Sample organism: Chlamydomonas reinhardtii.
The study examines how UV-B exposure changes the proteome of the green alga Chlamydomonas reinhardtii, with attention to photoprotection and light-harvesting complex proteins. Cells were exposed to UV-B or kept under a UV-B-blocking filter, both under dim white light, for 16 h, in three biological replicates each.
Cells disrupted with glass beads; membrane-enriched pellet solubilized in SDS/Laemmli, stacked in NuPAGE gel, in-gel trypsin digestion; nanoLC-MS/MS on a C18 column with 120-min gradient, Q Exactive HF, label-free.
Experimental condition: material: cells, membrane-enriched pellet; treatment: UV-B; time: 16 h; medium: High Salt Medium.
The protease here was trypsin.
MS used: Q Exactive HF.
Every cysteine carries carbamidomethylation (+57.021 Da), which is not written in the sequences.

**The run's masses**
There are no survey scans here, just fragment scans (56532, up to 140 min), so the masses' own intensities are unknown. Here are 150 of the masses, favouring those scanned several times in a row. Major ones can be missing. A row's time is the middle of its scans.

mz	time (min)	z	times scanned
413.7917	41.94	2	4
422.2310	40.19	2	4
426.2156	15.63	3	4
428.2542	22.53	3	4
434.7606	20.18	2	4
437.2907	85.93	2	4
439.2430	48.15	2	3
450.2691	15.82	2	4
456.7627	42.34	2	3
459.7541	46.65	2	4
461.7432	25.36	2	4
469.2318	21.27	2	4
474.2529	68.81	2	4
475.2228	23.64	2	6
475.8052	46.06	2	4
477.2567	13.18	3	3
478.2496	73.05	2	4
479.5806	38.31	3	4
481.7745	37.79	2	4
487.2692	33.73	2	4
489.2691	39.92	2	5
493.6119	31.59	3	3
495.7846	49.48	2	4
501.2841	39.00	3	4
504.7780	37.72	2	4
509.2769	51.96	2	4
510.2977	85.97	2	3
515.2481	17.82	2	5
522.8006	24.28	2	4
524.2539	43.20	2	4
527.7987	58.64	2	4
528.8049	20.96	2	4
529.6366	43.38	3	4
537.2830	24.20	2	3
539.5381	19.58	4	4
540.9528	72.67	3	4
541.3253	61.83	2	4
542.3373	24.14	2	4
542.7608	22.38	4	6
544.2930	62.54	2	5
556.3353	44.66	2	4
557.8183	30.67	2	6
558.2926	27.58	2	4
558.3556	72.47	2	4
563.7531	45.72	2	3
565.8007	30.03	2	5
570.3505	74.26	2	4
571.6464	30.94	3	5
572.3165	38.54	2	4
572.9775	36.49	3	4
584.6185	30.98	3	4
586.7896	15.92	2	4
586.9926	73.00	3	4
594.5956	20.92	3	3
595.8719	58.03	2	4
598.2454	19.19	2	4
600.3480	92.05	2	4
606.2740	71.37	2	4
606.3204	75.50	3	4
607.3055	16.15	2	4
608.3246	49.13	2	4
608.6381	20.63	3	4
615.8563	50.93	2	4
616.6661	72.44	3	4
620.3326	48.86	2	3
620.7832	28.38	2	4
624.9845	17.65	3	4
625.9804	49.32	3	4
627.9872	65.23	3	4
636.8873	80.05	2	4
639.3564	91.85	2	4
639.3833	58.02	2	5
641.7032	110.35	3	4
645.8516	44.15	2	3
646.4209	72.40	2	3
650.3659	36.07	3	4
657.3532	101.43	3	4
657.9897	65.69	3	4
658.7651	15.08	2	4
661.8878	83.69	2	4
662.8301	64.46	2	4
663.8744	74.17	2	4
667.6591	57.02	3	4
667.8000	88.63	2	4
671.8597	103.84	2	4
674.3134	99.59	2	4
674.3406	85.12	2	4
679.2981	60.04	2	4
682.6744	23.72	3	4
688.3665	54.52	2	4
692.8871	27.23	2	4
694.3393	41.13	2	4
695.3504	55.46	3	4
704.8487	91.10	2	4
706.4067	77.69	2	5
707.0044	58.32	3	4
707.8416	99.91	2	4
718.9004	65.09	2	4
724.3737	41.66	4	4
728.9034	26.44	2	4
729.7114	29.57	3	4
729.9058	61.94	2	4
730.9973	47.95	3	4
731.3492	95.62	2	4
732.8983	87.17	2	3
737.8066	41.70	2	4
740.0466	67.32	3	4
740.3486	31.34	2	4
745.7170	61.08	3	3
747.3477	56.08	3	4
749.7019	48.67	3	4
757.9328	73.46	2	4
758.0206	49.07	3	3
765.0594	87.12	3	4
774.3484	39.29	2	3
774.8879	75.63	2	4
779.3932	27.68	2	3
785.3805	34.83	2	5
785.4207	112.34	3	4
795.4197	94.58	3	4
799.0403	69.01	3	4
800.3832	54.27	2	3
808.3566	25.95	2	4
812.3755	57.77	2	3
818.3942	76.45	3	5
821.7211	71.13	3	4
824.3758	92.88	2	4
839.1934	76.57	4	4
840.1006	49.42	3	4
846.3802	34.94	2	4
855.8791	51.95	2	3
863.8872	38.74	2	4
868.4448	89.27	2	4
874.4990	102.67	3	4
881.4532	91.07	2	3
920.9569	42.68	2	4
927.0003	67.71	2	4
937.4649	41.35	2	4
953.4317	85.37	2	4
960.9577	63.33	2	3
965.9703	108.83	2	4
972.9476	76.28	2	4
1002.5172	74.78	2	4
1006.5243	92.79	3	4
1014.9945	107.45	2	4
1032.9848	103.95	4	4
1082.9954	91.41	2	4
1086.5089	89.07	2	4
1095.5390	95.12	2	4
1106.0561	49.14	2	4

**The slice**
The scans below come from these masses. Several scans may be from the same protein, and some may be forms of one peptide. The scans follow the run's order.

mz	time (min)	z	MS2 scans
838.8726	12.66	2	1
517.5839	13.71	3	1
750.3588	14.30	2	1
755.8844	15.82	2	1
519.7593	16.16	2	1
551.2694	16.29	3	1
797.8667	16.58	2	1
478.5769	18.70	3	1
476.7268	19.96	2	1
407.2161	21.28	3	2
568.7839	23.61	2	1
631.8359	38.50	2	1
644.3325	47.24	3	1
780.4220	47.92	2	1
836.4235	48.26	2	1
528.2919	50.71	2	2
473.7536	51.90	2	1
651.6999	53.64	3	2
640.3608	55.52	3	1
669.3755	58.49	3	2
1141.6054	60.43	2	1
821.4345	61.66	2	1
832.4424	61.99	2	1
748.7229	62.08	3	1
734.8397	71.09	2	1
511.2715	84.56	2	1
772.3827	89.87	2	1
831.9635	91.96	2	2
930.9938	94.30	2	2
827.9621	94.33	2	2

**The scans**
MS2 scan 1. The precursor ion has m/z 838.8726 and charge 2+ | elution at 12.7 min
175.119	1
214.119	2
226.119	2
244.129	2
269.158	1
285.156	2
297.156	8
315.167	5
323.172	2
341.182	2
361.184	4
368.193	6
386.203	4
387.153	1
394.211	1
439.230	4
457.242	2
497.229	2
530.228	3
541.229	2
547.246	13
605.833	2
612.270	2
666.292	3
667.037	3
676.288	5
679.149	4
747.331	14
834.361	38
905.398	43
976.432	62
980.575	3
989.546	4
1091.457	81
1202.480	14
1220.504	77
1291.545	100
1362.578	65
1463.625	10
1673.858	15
Proposed sequence: AAATAAEDAASAEGEGER [99%]
Annotated peaks: 175.119 [y1] | 214.119 [b3] | 226.119 [int(AAT-18)] | 244.129 [int(AAT)] | 297.156 [b4-18] | 315.167 [b4] | 361.184 [y3] | 368.193 [b5-18] | 386.203 [b5] | 387.153 [int(AAED)] | 439.230 [b6-18] | 457.242 [b6] | 530.228 [y5-17] | 547.246 [y5] | 676.288 [y6] | 747.331 [y7] | 834.361 [y8] | 905.398 [y9] | 976.432 [y10] | 1091.457 [y11] | 1202.480 [y12-18] | 1220.504 [y12] | 1291.545 [y13] | 1362.578 [y14] | 1463.625 [y15]

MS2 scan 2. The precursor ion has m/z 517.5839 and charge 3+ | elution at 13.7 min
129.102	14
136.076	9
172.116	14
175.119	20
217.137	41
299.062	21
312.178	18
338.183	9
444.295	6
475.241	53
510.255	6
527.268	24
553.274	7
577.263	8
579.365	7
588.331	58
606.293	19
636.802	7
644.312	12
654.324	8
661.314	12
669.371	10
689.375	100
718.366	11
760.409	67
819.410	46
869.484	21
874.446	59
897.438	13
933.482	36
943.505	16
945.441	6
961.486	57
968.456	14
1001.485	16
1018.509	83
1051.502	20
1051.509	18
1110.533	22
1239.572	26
Proposed sequence: MLGGSSGSNATLYHR [99%]
Annotated peaks: 136.076 [imm. Y] | 175.119 [y1] | 217.137 [a2] | 312.178 [y2] | 475.241 [y3] | 553.274 [y10^2] | 588.331 [y4] | 689.375 [y5] | 760.409 [y6] | 874.446 [y7] | 961.486 [y8] | 1001.485 [y9-17] | 1018.509 [y9] | 1239.572 [b13]

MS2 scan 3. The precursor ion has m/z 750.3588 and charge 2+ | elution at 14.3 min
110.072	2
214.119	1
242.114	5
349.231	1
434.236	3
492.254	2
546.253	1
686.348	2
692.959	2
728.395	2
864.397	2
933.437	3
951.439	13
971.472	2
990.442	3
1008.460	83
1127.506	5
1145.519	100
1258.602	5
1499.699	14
Proposed sequence: [+27.9949]-NVIHGSDSVESATR [40%]
Annotated peaks: 110.072 [imm. H] | 214.119 [a2] | 242.114 [b2] | 434.236 [y4] | 492.254 [b4] | 546.253 [y5-17] | 951.439 [y9] | 990.442 [y10-18] | 1008.460 [y10] | 1127.506 [y11-18] | 1145.519 [y11] | 1258.602 [y12]

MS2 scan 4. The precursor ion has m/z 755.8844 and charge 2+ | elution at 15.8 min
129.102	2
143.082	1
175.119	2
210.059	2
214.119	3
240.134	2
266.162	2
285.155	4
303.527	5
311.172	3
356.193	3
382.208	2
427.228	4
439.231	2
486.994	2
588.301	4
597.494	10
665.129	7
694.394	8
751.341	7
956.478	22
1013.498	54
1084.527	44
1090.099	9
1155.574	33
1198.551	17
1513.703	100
Proposed sequence: AAAAAAAGPAAEAEAAAR [99%]
Annotated peaks: 143.082 [b2] | 175.119 [y1] | 214.119 [b3] | 240.134 [int(PAA)] | 285.155 [b4] | 356.193 [b5] | 427.228 [b6] | 588.301 [y6] | 956.478 [y10] | 1013.498 [y11] | 1084.527 [y12] | 1155.574 [y13]

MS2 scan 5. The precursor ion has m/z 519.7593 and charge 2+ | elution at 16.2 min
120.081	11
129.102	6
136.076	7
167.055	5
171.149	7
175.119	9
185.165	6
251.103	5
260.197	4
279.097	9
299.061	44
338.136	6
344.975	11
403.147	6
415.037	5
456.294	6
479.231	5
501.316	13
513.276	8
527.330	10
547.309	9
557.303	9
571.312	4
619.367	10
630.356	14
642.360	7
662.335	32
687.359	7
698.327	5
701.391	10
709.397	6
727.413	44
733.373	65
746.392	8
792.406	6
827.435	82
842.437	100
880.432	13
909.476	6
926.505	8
Proposed sequence: ASFADSEALK [99%]
Annotated peaks: 120.081 [imm. F] | 129.102 [y1-18] | 260.197 [y2] | 403.147 [int(ADSE)] | 547.309 [y5] | 662.335 [y6] | 733.373 [y7] | 880.432 [y8]

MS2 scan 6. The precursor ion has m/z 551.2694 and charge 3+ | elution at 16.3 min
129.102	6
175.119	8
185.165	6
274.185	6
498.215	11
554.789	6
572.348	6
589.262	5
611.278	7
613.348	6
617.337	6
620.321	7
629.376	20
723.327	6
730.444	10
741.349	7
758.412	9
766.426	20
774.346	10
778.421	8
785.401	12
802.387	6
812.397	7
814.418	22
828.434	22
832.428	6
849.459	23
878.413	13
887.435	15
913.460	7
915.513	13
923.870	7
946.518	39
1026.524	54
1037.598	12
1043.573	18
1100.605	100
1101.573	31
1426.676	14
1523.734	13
Proposed sequence: GAPGEVDPDKQYTFK [90%]
Annotated peaks: 129.102 [y1-18] | 723.327 [b8] | 1026.524 [y8] | 1426.676 [y12] | 1523.734 [y13]

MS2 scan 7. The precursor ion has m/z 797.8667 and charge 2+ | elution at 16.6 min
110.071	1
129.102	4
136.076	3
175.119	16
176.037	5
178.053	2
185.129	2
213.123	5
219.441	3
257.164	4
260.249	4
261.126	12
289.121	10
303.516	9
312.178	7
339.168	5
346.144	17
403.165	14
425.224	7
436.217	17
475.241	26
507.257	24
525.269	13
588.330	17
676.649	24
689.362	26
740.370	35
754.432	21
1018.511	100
Relative to scan 2, the neutral mass is about 43.99 Da heavier. Recurring here: scan 2's y1, y2, y3, y4, y5 and y9.
Proposed sequence: [+27.9949]-M[+15.9949]LGGSSGSNATLYHR [90%]
Annotated peaks: 110.071 [imm. H] | 136.076 [imm. Y] | 175.119 [y1] | 176.037 [b1] | 261.126 [a2] | 289.121 [b2] | 312.178 [y2] | 339.168 [b4-64] | 346.144 [b3] | 403.165 [b4] | 475.241 [y3] | 588.330 [y4] | 689.362 [y5] | 1018.511 [y9]

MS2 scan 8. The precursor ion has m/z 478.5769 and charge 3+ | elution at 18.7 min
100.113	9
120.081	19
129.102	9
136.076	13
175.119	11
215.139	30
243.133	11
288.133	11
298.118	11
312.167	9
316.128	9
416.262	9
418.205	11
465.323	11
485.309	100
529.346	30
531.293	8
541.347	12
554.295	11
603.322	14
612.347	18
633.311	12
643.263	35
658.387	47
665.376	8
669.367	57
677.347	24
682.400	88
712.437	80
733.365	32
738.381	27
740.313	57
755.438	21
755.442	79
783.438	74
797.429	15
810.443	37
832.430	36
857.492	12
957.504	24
Proposed sequence: FINDFDPNRPAK [60%]
Annotated peaks: 120.081 [imm. F] | 129.102 [y1-18] | 665.376 [y6-17] | 682.400 [y6] | 797.429 [y7]

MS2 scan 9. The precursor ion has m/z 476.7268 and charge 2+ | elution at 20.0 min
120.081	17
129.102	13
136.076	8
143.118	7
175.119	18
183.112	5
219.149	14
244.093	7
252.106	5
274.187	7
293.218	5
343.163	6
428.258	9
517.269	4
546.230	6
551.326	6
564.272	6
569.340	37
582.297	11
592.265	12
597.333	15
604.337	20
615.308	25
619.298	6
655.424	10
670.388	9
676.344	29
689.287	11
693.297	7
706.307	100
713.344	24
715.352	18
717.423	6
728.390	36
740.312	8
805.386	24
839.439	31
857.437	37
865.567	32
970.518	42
Proposed sequence: FVNACWR [98%]
Annotated peaks: 120.081 [imm. F] | 175.119 [y1] | 219.149 [a2] | 592.265 [b5] | 689.287 [y5-17] | 706.307 [y5] | 805.386 [y6]

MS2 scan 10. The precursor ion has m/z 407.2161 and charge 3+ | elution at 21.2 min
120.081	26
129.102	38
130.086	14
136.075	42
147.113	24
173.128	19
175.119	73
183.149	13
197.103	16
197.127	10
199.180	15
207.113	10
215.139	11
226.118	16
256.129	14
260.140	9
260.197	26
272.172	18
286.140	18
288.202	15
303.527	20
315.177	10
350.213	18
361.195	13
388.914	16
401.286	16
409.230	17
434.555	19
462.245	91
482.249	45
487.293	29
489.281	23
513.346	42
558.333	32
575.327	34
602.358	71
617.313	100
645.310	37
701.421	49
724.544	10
Proposed sequence: GRPGNYLTWR [99%]
Annotated peaks: 136.075 [imm. Y] | 175.119 [y1] | 197.103 [b2-17] | 361.195 [y2] | 462.245 [y3] | 482.249 [b5] | 575.327 [y4] | 617.313 [a6] | 645.310 [b6]

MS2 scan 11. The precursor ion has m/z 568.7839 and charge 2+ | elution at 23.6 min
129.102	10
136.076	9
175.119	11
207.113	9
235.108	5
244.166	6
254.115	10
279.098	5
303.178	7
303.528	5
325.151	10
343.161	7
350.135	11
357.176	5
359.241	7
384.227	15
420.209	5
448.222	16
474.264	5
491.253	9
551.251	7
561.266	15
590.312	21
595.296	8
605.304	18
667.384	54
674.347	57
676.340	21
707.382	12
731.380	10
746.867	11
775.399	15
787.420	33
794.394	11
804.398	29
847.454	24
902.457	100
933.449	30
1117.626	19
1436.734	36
Proposed sequence: AYDILEEQR [99%]
Annotated peaks: 136.076 [imm. Y] | 175.119 [y1] | 207.113 [a2] | 235.108 [b2] | 303.178 [y2] | 350.135 [b3] | 561.266 [y4] | 674.347 [y5] | 902.457 [y7]

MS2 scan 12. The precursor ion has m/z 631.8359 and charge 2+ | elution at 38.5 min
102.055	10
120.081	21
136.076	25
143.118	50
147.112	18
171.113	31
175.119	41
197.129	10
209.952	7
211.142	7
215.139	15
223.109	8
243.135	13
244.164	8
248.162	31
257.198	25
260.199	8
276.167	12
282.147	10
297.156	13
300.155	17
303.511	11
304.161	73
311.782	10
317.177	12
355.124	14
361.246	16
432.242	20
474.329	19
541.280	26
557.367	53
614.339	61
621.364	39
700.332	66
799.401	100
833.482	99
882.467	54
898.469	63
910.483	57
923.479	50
Proposed sequence: GLEENVM[+15.9949]LLTK [99%]
Annotated peaks: 102.055 [imm. E] | 143.118 [a2] | 147.112 [y1] | 171.113 [b2] | 248.162 [y2] | 282.147 [b3-18] | 300.155 [b3] | 361.246 [y3] | 474.329 [y4] | 557.367 [y5-64] | 621.364 [y5]

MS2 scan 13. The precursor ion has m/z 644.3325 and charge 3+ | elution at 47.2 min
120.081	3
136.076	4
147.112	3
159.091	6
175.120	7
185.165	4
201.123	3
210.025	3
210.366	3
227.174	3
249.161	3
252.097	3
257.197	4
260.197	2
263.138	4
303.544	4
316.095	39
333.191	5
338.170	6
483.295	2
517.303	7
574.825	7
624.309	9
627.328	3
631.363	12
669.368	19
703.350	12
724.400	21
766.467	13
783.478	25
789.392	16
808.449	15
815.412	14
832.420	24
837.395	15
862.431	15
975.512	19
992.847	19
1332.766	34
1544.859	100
Proposed sequence: [-17.0265]-QGM[+15.9949]APDALEHVPLELRR [99%]
Annotated peaks: 175.120 [y1] | 252.097 [b3-64] | 316.095 [b3] | 574.825 [y9^2] | 631.363 [y10^2] | 724.400 [y12^2] | 766.467 [y6-17] | 783.478 [y6] | 808.449 [y14^2] | 1332.766 [y11] | 1544.859 [y13]

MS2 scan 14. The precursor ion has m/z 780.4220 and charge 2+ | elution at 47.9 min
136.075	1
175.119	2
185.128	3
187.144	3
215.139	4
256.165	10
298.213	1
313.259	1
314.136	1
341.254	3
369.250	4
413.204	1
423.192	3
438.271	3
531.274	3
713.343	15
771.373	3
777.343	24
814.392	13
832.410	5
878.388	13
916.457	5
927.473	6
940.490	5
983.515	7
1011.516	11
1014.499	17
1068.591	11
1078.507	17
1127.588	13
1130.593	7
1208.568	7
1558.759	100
Proposed sequence: LAAILSLTPEQM[+15.9949]EK [99%]
Annotated peaks: 185.128 [b2] | 256.165 [b3] | 298.213 [int(AIL)] | 341.254 [a4] | 369.250 [b4] | 423.192 [y3] | 713.343 [y6-64] | 777.343 [y6] | 814.392 [y7-64] | 878.388 [y7] | 927.473 [y8-64] | 1078.507 [y9] | 1127.588 [y10-64]

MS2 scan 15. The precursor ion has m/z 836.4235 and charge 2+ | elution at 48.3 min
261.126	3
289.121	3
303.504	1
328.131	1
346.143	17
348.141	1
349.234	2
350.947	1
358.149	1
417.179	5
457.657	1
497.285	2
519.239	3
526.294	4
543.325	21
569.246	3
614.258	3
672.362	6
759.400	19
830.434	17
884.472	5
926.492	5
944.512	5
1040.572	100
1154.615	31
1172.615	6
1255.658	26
Proposed sequence: [+27.9949]-M[+15.9949]IGATNPLASEPGTIR [85%]
Annotated peaks: 261.126 [a2] | 289.121 [b2] | 328.131 [b3-18] | 346.143 [b3] | 417.179 [b4] | 526.294 [y5-17] | 543.325 [y5] | 614.258 [b6-18] | 672.362 [y6] | 759.400 [y7] | 830.434 [y8] | 926.492 [y9-17] | 1040.572 [y10] | 1154.615 [y11] | 1255.658 [y12]

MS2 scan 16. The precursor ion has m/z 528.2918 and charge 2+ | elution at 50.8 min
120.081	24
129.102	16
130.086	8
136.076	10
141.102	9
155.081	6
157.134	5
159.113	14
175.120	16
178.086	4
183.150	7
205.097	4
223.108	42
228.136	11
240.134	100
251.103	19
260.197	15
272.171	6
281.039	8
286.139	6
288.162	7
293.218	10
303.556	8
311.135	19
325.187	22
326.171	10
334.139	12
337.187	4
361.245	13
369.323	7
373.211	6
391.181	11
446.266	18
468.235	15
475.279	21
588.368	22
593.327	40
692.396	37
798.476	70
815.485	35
Proposed sequence: SYIVFGELK [99%]
Annotated peaks: 120.081 [imm. F] | 129.102 [y1-18] | 130.086 [y1-17] | 136.076 [imm. Y] | 223.108 [a2] | 251.103 [b2] | 260.197 [y2] | 288.162 [y5-18^2] | 334.139 [int(FGE)] | 446.266 [y4] | 593.327 [y5] | 692.396 [y6]

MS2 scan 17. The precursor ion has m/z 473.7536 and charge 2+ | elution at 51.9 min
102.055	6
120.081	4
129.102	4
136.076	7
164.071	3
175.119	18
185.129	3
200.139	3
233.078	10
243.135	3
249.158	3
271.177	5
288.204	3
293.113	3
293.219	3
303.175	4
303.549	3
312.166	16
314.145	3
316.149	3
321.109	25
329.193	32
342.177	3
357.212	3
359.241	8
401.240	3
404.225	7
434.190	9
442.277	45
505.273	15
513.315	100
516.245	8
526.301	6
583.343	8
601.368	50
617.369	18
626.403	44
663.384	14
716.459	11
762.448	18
Proposed sequence: [+27.9949]-YELALPGR [85%]
Annotated peaks: 102.055 [imm. E] | 136.076 [imm. Y] | 164.071 [a1] | 175.119 [y1] | 185.129 [int(LA)] | 243.135 [int(EL)] | 293.113 [a2] | 312.166 [y3-17] | 321.109 [b2] | 329.193 [y3] | 434.190 [b3] | 442.277 [y4] | 513.315 [y5] | 626.403 [y6]

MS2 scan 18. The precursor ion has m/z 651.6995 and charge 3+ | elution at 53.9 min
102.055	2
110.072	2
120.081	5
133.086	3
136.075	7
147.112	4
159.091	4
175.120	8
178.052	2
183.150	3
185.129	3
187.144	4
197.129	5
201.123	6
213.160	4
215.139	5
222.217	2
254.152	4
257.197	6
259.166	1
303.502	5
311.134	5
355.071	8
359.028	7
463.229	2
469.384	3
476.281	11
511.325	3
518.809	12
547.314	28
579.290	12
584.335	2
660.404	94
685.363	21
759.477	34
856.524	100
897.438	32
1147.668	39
Proposed sequence: ATVLHM[+15.9949]VEVTPVLASTLR [90%]
Annotated peaks: 102.055 [imm. E] | 110.072 [imm. H] | 175.120 [y1] | 185.129 [int(LA)] | 187.144 [int(TL-28)] | 197.129 [int(PV)] | 201.123 [int(TV)] | 213.160 [int(VL)] | 215.139 [int(TL)] | 254.152 [b3-18] | 476.281 [y4] | 547.314 [y5] | 584.335 [y11-18^2] | 660.404 [y6] | 759.477 [y7] | 856.524 [y8] | 897.438 [b8]

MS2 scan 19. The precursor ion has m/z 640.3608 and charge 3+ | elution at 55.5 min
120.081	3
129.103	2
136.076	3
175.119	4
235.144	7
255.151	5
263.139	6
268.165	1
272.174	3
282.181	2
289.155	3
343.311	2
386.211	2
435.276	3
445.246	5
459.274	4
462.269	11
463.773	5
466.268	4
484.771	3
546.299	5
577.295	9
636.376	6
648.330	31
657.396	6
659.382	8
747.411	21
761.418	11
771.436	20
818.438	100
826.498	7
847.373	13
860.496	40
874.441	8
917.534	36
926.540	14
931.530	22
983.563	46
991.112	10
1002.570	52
Proposed sequence: LALHPASGLAAVGLADSSIR [99%]
Annotated peaks: 175.119 [y1] | 289.155 [y5^2] | 435.276 [b4] | 445.246 [y4-17] | 462.269 [y4] | 466.268 [b10^2] | 577.295 [y5] | 636.376 [b14^2] | 648.330 [y6] | 747.411 [b8] | 761.418 [y7] | 818.438 [y8] | 860.496 [b9] | 931.530 [b10] | 1002.570 [b11]

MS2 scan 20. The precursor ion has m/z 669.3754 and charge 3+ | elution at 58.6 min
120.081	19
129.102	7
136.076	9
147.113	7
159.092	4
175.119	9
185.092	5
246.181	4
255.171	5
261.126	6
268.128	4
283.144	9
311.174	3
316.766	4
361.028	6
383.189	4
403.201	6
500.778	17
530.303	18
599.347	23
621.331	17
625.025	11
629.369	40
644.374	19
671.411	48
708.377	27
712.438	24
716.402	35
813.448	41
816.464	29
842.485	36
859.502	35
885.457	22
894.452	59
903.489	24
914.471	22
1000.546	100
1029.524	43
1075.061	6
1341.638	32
Proposed sequence: KQQTLLFFPSTALQQQK [99%]
Annotated peaks: 120.081 [b2-18^2] | 129.102 [y1-18] | 147.113 [y1] | 500.778 [y9^2] | 599.347 [b5] | 644.374 [y5] | 712.438 [b6] | 816.464 [y7] | 842.485 [b7-17] | 859.502 [b7] | 903.489 [y8] | 1000.546 [y9]

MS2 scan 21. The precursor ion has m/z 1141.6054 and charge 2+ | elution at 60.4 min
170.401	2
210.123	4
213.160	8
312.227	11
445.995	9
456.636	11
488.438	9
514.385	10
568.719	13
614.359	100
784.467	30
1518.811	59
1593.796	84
Proposed sequence: VLVLEAGPTGDAM[+15.9949]EVAVPAGITR [60%]
Annotated peaks: 213.160 [b2] | 312.227 [b3] | 614.359 [y6] | 784.467 [y8]

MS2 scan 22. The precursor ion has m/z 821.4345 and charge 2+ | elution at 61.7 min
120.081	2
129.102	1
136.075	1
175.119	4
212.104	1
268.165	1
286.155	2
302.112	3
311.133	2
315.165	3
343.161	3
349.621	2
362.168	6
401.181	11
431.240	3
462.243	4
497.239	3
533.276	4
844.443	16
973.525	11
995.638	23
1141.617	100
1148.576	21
Proposed sequence: VWDVPAGQCLQVLR picked at isotope +1 [90%]
Annotated peaks: 175.119 [y1] | 268.165 [int(VPA)] | 286.155 [b2] | 302.112 [int(WD)] | 401.181 [b3] | 973.525 [y8] | 1141.617 [y10]

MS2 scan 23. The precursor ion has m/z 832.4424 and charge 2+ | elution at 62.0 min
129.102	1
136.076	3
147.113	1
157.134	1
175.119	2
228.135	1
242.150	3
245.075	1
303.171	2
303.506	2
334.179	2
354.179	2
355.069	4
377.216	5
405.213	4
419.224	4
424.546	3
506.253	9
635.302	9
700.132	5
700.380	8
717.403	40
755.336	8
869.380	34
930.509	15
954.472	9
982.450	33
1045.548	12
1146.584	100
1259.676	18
Proposed sequence: ALGYITDNVPFAVQR [99%]
Annotated peaks: 136.076 [imm. Y] | 157.134 [a2] | 175.119 [y1] | 228.135 [int(VQ)] | 242.150 [b3] | 334.179 [int(LGY)] | 377.216 [a4] | 405.213 [b4] | 700.380 [y6-17] | 717.403 [y6] | 930.509 [y8] | 1045.548 [y9] | 1146.584 [y10] | 1259.676 [y11]

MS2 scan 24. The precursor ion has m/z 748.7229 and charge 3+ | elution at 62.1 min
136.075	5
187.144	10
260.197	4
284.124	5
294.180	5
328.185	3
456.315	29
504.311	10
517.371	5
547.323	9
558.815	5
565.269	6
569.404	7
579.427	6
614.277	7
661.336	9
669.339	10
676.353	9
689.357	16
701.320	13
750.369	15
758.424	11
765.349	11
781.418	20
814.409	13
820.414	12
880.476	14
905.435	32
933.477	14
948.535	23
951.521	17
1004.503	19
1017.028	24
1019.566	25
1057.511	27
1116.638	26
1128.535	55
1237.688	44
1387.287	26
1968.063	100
Proposed sequence: SLYEAHLEGGAPADTYLPVLK [90%]
Annotated peaks: 136.075 [imm. Y] | 260.197 [y2] | 284.124 [int(PAD)] | 456.315 [y4] | 558.815 [y10^2] | 569.404 [y5] | 701.320 [b6] | 814.409 [b7] | 948.535 [y8] | 1019.566 [y9] | 1057.511 [b10] | 1116.638 [y10] | 1128.535 [b11]

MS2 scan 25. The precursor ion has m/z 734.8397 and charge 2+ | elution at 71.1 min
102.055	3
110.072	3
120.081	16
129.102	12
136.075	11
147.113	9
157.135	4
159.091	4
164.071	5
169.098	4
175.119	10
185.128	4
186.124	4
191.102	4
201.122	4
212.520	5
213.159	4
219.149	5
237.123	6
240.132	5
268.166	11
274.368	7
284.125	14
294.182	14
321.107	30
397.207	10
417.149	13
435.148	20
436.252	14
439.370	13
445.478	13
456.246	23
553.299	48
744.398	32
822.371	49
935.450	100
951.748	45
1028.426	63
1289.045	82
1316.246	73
Proposed sequence: [+27.9949]-YENVLHDEFFK [85%]
Annotated peaks: 102.055 [imm. E] | 110.072 [imm. H] | 120.081 [imm. F] | 129.102 [y1-18] | 136.075 [imm. Y] | 147.113 [y1] | 164.071 [a1] | 213.159 [int(VL)] | 294.182 [y2] | 321.107 [b2] | 435.148 [b3] | 822.371 [y6] | 935.450 [y7] | 1028.426 [b8]

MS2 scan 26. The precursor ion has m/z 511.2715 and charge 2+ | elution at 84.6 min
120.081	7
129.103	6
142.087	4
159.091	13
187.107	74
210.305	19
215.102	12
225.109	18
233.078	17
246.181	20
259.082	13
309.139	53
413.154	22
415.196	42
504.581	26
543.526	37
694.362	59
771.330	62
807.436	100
Proposed sequence: DVLDWFVK [90%]
Annotated peaks: 120.081 [imm. F] | 129.103 [y1-18] | 159.091 [imm. W] | 187.107 [a2] | 215.102 [b2] | 246.181 [y2] | 415.196 [int(LDW)] | 694.362 [y5] | 807.436 [y6]

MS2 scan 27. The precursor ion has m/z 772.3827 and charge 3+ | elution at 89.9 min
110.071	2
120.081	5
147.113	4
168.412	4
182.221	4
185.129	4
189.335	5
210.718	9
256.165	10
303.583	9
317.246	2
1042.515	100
Proposed sequence: ALALVGDFNNWAPAEGHWAFK picked at isotope +1 [30%]; ALALVGDFNN[+0.9840]WAPAEGHWAFK [15%]; ALALVGDFN[+0.9840]NWAPAEGHWAFK [15%]
Annotated peaks for the leading candidate: 110.071 [imm. H] | 120.081 [imm. F] | 147.113 [y1] | 185.129 [b2] | 256.165 [b3] | 1042.515 [y9]

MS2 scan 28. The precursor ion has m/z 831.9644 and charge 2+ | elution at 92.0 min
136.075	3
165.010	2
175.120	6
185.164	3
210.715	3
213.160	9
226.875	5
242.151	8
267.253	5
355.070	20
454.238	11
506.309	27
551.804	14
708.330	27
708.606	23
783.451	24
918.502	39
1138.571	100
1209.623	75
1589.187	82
Proposed sequence: VILQAGYSPLDFLAR [90%]
Annotated peaks: 136.075 [imm. Y] | 175.120 [y1] | 185.164 [a2] | 213.160 [b2] | 242.151 [int(LQ)] | 506.309 [y4] | 918.502 [y8] | 1209.623 [y11]

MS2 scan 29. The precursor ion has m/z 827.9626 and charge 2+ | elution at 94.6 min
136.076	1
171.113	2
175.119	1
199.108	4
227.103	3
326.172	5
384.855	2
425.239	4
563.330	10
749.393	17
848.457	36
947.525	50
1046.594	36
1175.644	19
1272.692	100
Proposed sequence: ALPTPEVVVADFAAVR [99%]
Annotated peaks: 171.113 [int(VA)] | 175.119 [y1] | 199.108 [int(PT)] | 227.103 [int(PE)] | 326.172 [int(PEV)] | 425.239 [int(PEVV)] | 563.330 [y5] | 749.393 [y7] | 848.457 [y8] | 947.525 [y9] | 1046.594 [y10] | 1175.644 [y11] | 1272.692 [y12]

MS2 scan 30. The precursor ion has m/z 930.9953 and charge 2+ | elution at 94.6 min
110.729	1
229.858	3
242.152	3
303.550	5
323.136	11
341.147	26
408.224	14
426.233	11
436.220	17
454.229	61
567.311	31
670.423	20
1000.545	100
Compared with scan 20, the neutral mass is about 145.13 Da lighter. Shared peaks include scan 20's y9. Shifted by that mass: scan 20's b5 to 454.229 (b4 here), b6 to 567.311 (b5 here).
Proposed sequence: [-17.0265]-QQTLLFFPSTALQQQK [90%]
Annotated peaks: 323.136 [b3-18] | 341.147 [b3] | 426.233 [a4] | 436.220 [b4-18] | 454.229 [b4] | 567.311 [b5] | 1000.545 [y9]

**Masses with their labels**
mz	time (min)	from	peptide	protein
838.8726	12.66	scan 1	AAATAAEDAASAEGEGER	Uncharacterized protein (A0A2K3DEJ5)
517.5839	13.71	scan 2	MLGGSSGSNATLYHR	FAP
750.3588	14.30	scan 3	[+27.9949]-NVIHGSDSVESATR (only a guess)	a variant or close relative of Nucleoside diphosphate kinase (A0A2K3DJF1), if the peptide is right
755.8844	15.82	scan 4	AAAAAAAGPAAEAEAAAR	Small-subunit processome Utp21 domain-containing protein (A0A2K3DCA0)
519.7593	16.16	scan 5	ASFADSEALK	Bifunctional lysine-specific demethylase and histidyl-hydroxylase (A0A2K3DLP9)
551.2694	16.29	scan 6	GAPGEVDPDKQYTFK	1,4-alpha-glucan branching enzyme (A0A2K3DAR1)
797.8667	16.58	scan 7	[+27.9949]-M[+15.9949]LGGSSGSNATLYHR	FAP
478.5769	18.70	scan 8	FINDFDPNRPAK (uncertain)	Pherophorin domain-containing protein (A0A2K3DNE7), if the peptide is right
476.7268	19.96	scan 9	FVNACWR	Bifunctional lysine-specific demethylase and histidyl-hydroxylase (A0A2K3DLP9)
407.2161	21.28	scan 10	GRPGNYLTWR	Uncharacterized protein (A0A2K3CPR2)
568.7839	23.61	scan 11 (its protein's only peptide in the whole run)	AYDILEEQR	HIG1 domain-containing protein (A0A2K3E357) (rests on one peptide)
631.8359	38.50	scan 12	GLEENVM[+15.9949]LLTK	PCI domain-containing protein (A0A2K3CYU3)
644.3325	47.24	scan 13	[-17.0265]-QGM[+15.9949]APDALEHVPLELRR	Bifunctional lysine-specific demethylase and histidyl-hydroxylase (A0A2K3DLP9)
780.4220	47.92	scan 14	LAAILSLTPEQM[+15.9949]EK	PCI domain-containing protein (A0A2K3CYU3)
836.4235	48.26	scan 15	[+27.9949]-M[+15.9949]IGATNPLASEPGTIR	Nucleoside diphosphate kinase (A0A2K3DJF1)
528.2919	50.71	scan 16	SYIVFGELK	FAP
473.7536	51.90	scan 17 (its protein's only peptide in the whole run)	[+27.9949]-YELALPGR	COX1 (rests on one peptide)
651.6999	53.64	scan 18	ATVLHM[+15.9949]VEVTPVLASTLR	Uncharacterized protein (A0A2K3CPR2)
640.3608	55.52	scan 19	LALHPASGLAAVGLADSSIR	Small-subunit processome Utp21 domain-containing protein (A0A2K3DCA0)
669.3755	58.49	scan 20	KQQTLLFFPSTALQQQK	Uncharacterized protein (A0A2K3CPR2)
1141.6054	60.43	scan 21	VLVLEAGPTGDAM[+15.9949]EVAVPAGITR (uncertain)	FAP, if the peptide is right
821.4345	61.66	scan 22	VWDVPAGQCLQVLR picked at isotope +1	Small-subunit processome Utp21 domain-containing protein (A0A2K3DCA0)
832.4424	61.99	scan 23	ALGYITDNVPFAVQR	Small-subunit processome Utp21 domain-containing protein (A0A2K3DCA0)
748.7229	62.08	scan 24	SLYEAHLEGGAPADTYLPVLK	PCI domain-containing protein (A0A2K3CYU3)
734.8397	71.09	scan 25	[+27.9949]-YENVLHDEFFK	FAP
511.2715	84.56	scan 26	DVLDWFVK	FAP
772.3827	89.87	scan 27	ALALVGDFNNWAPAEGHWAFK picked at isotope +1 (only a guess)	1,4-alpha-glucan branching enzyme (A0A2K3DAR1), if the peptide is right
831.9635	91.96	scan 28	VILQAGYSPLDFLAR	Acyl-coenzyme A oxidase (A0A2K3DRX6)
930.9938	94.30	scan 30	[-17.0265]-QQTLLFFPSTALQQQK	Uncharacterized protein (A0A2K3CPR2)
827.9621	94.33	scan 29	ALPTPEVVVADFAAVR	Uncharacterized protein (A0A2K3CPR2)

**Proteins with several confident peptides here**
- Scans 2, 7, 16, 25 and 26: 4 peptides of Fatty acid photodecarboxylase, chloroplastic (FAP, A8JHB7). These scans cover residues 125-139, 157-164, 189-199 and 426-434 of its 611 residues. Scan 21 may belong here too.
- Scans 4, 19, 22 and 23: 4 peptides of Small-subunit processome Utp21 domain-containing protein (CHLRE_10g466250v5, A0A2K3DCA0). These scans cover residues 17-31, 599-618, 663-676 and 787-804 of its 1088 residues.
- Scans 5, 9 and 13: 3 peptides of Bifunctional lysine-specific demethylase and histidyl-hydroxylase (CHLRE_07g356600v5, A0A2K3DLP9). These scans cover residues 165-174, 192-198 and 324-340 of its 774 residues.
- Scans 10, 18, 20, 29 and 30: 5 peptides of Uncharacterized protein (CHLRE_17g712300v5, A0A2K3CPR2). These scans cover residues 143-159, 340-355, 606-623 and 905-914 of its 995 residues.
- Scans 12, 14 and 24: 3 peptides of PCI domain-containing protein (CHLRE_14g632775v5, A0A2K3CYU3). These scans cover residues 89-99, 281-301 and 412-425 of its 494 residues.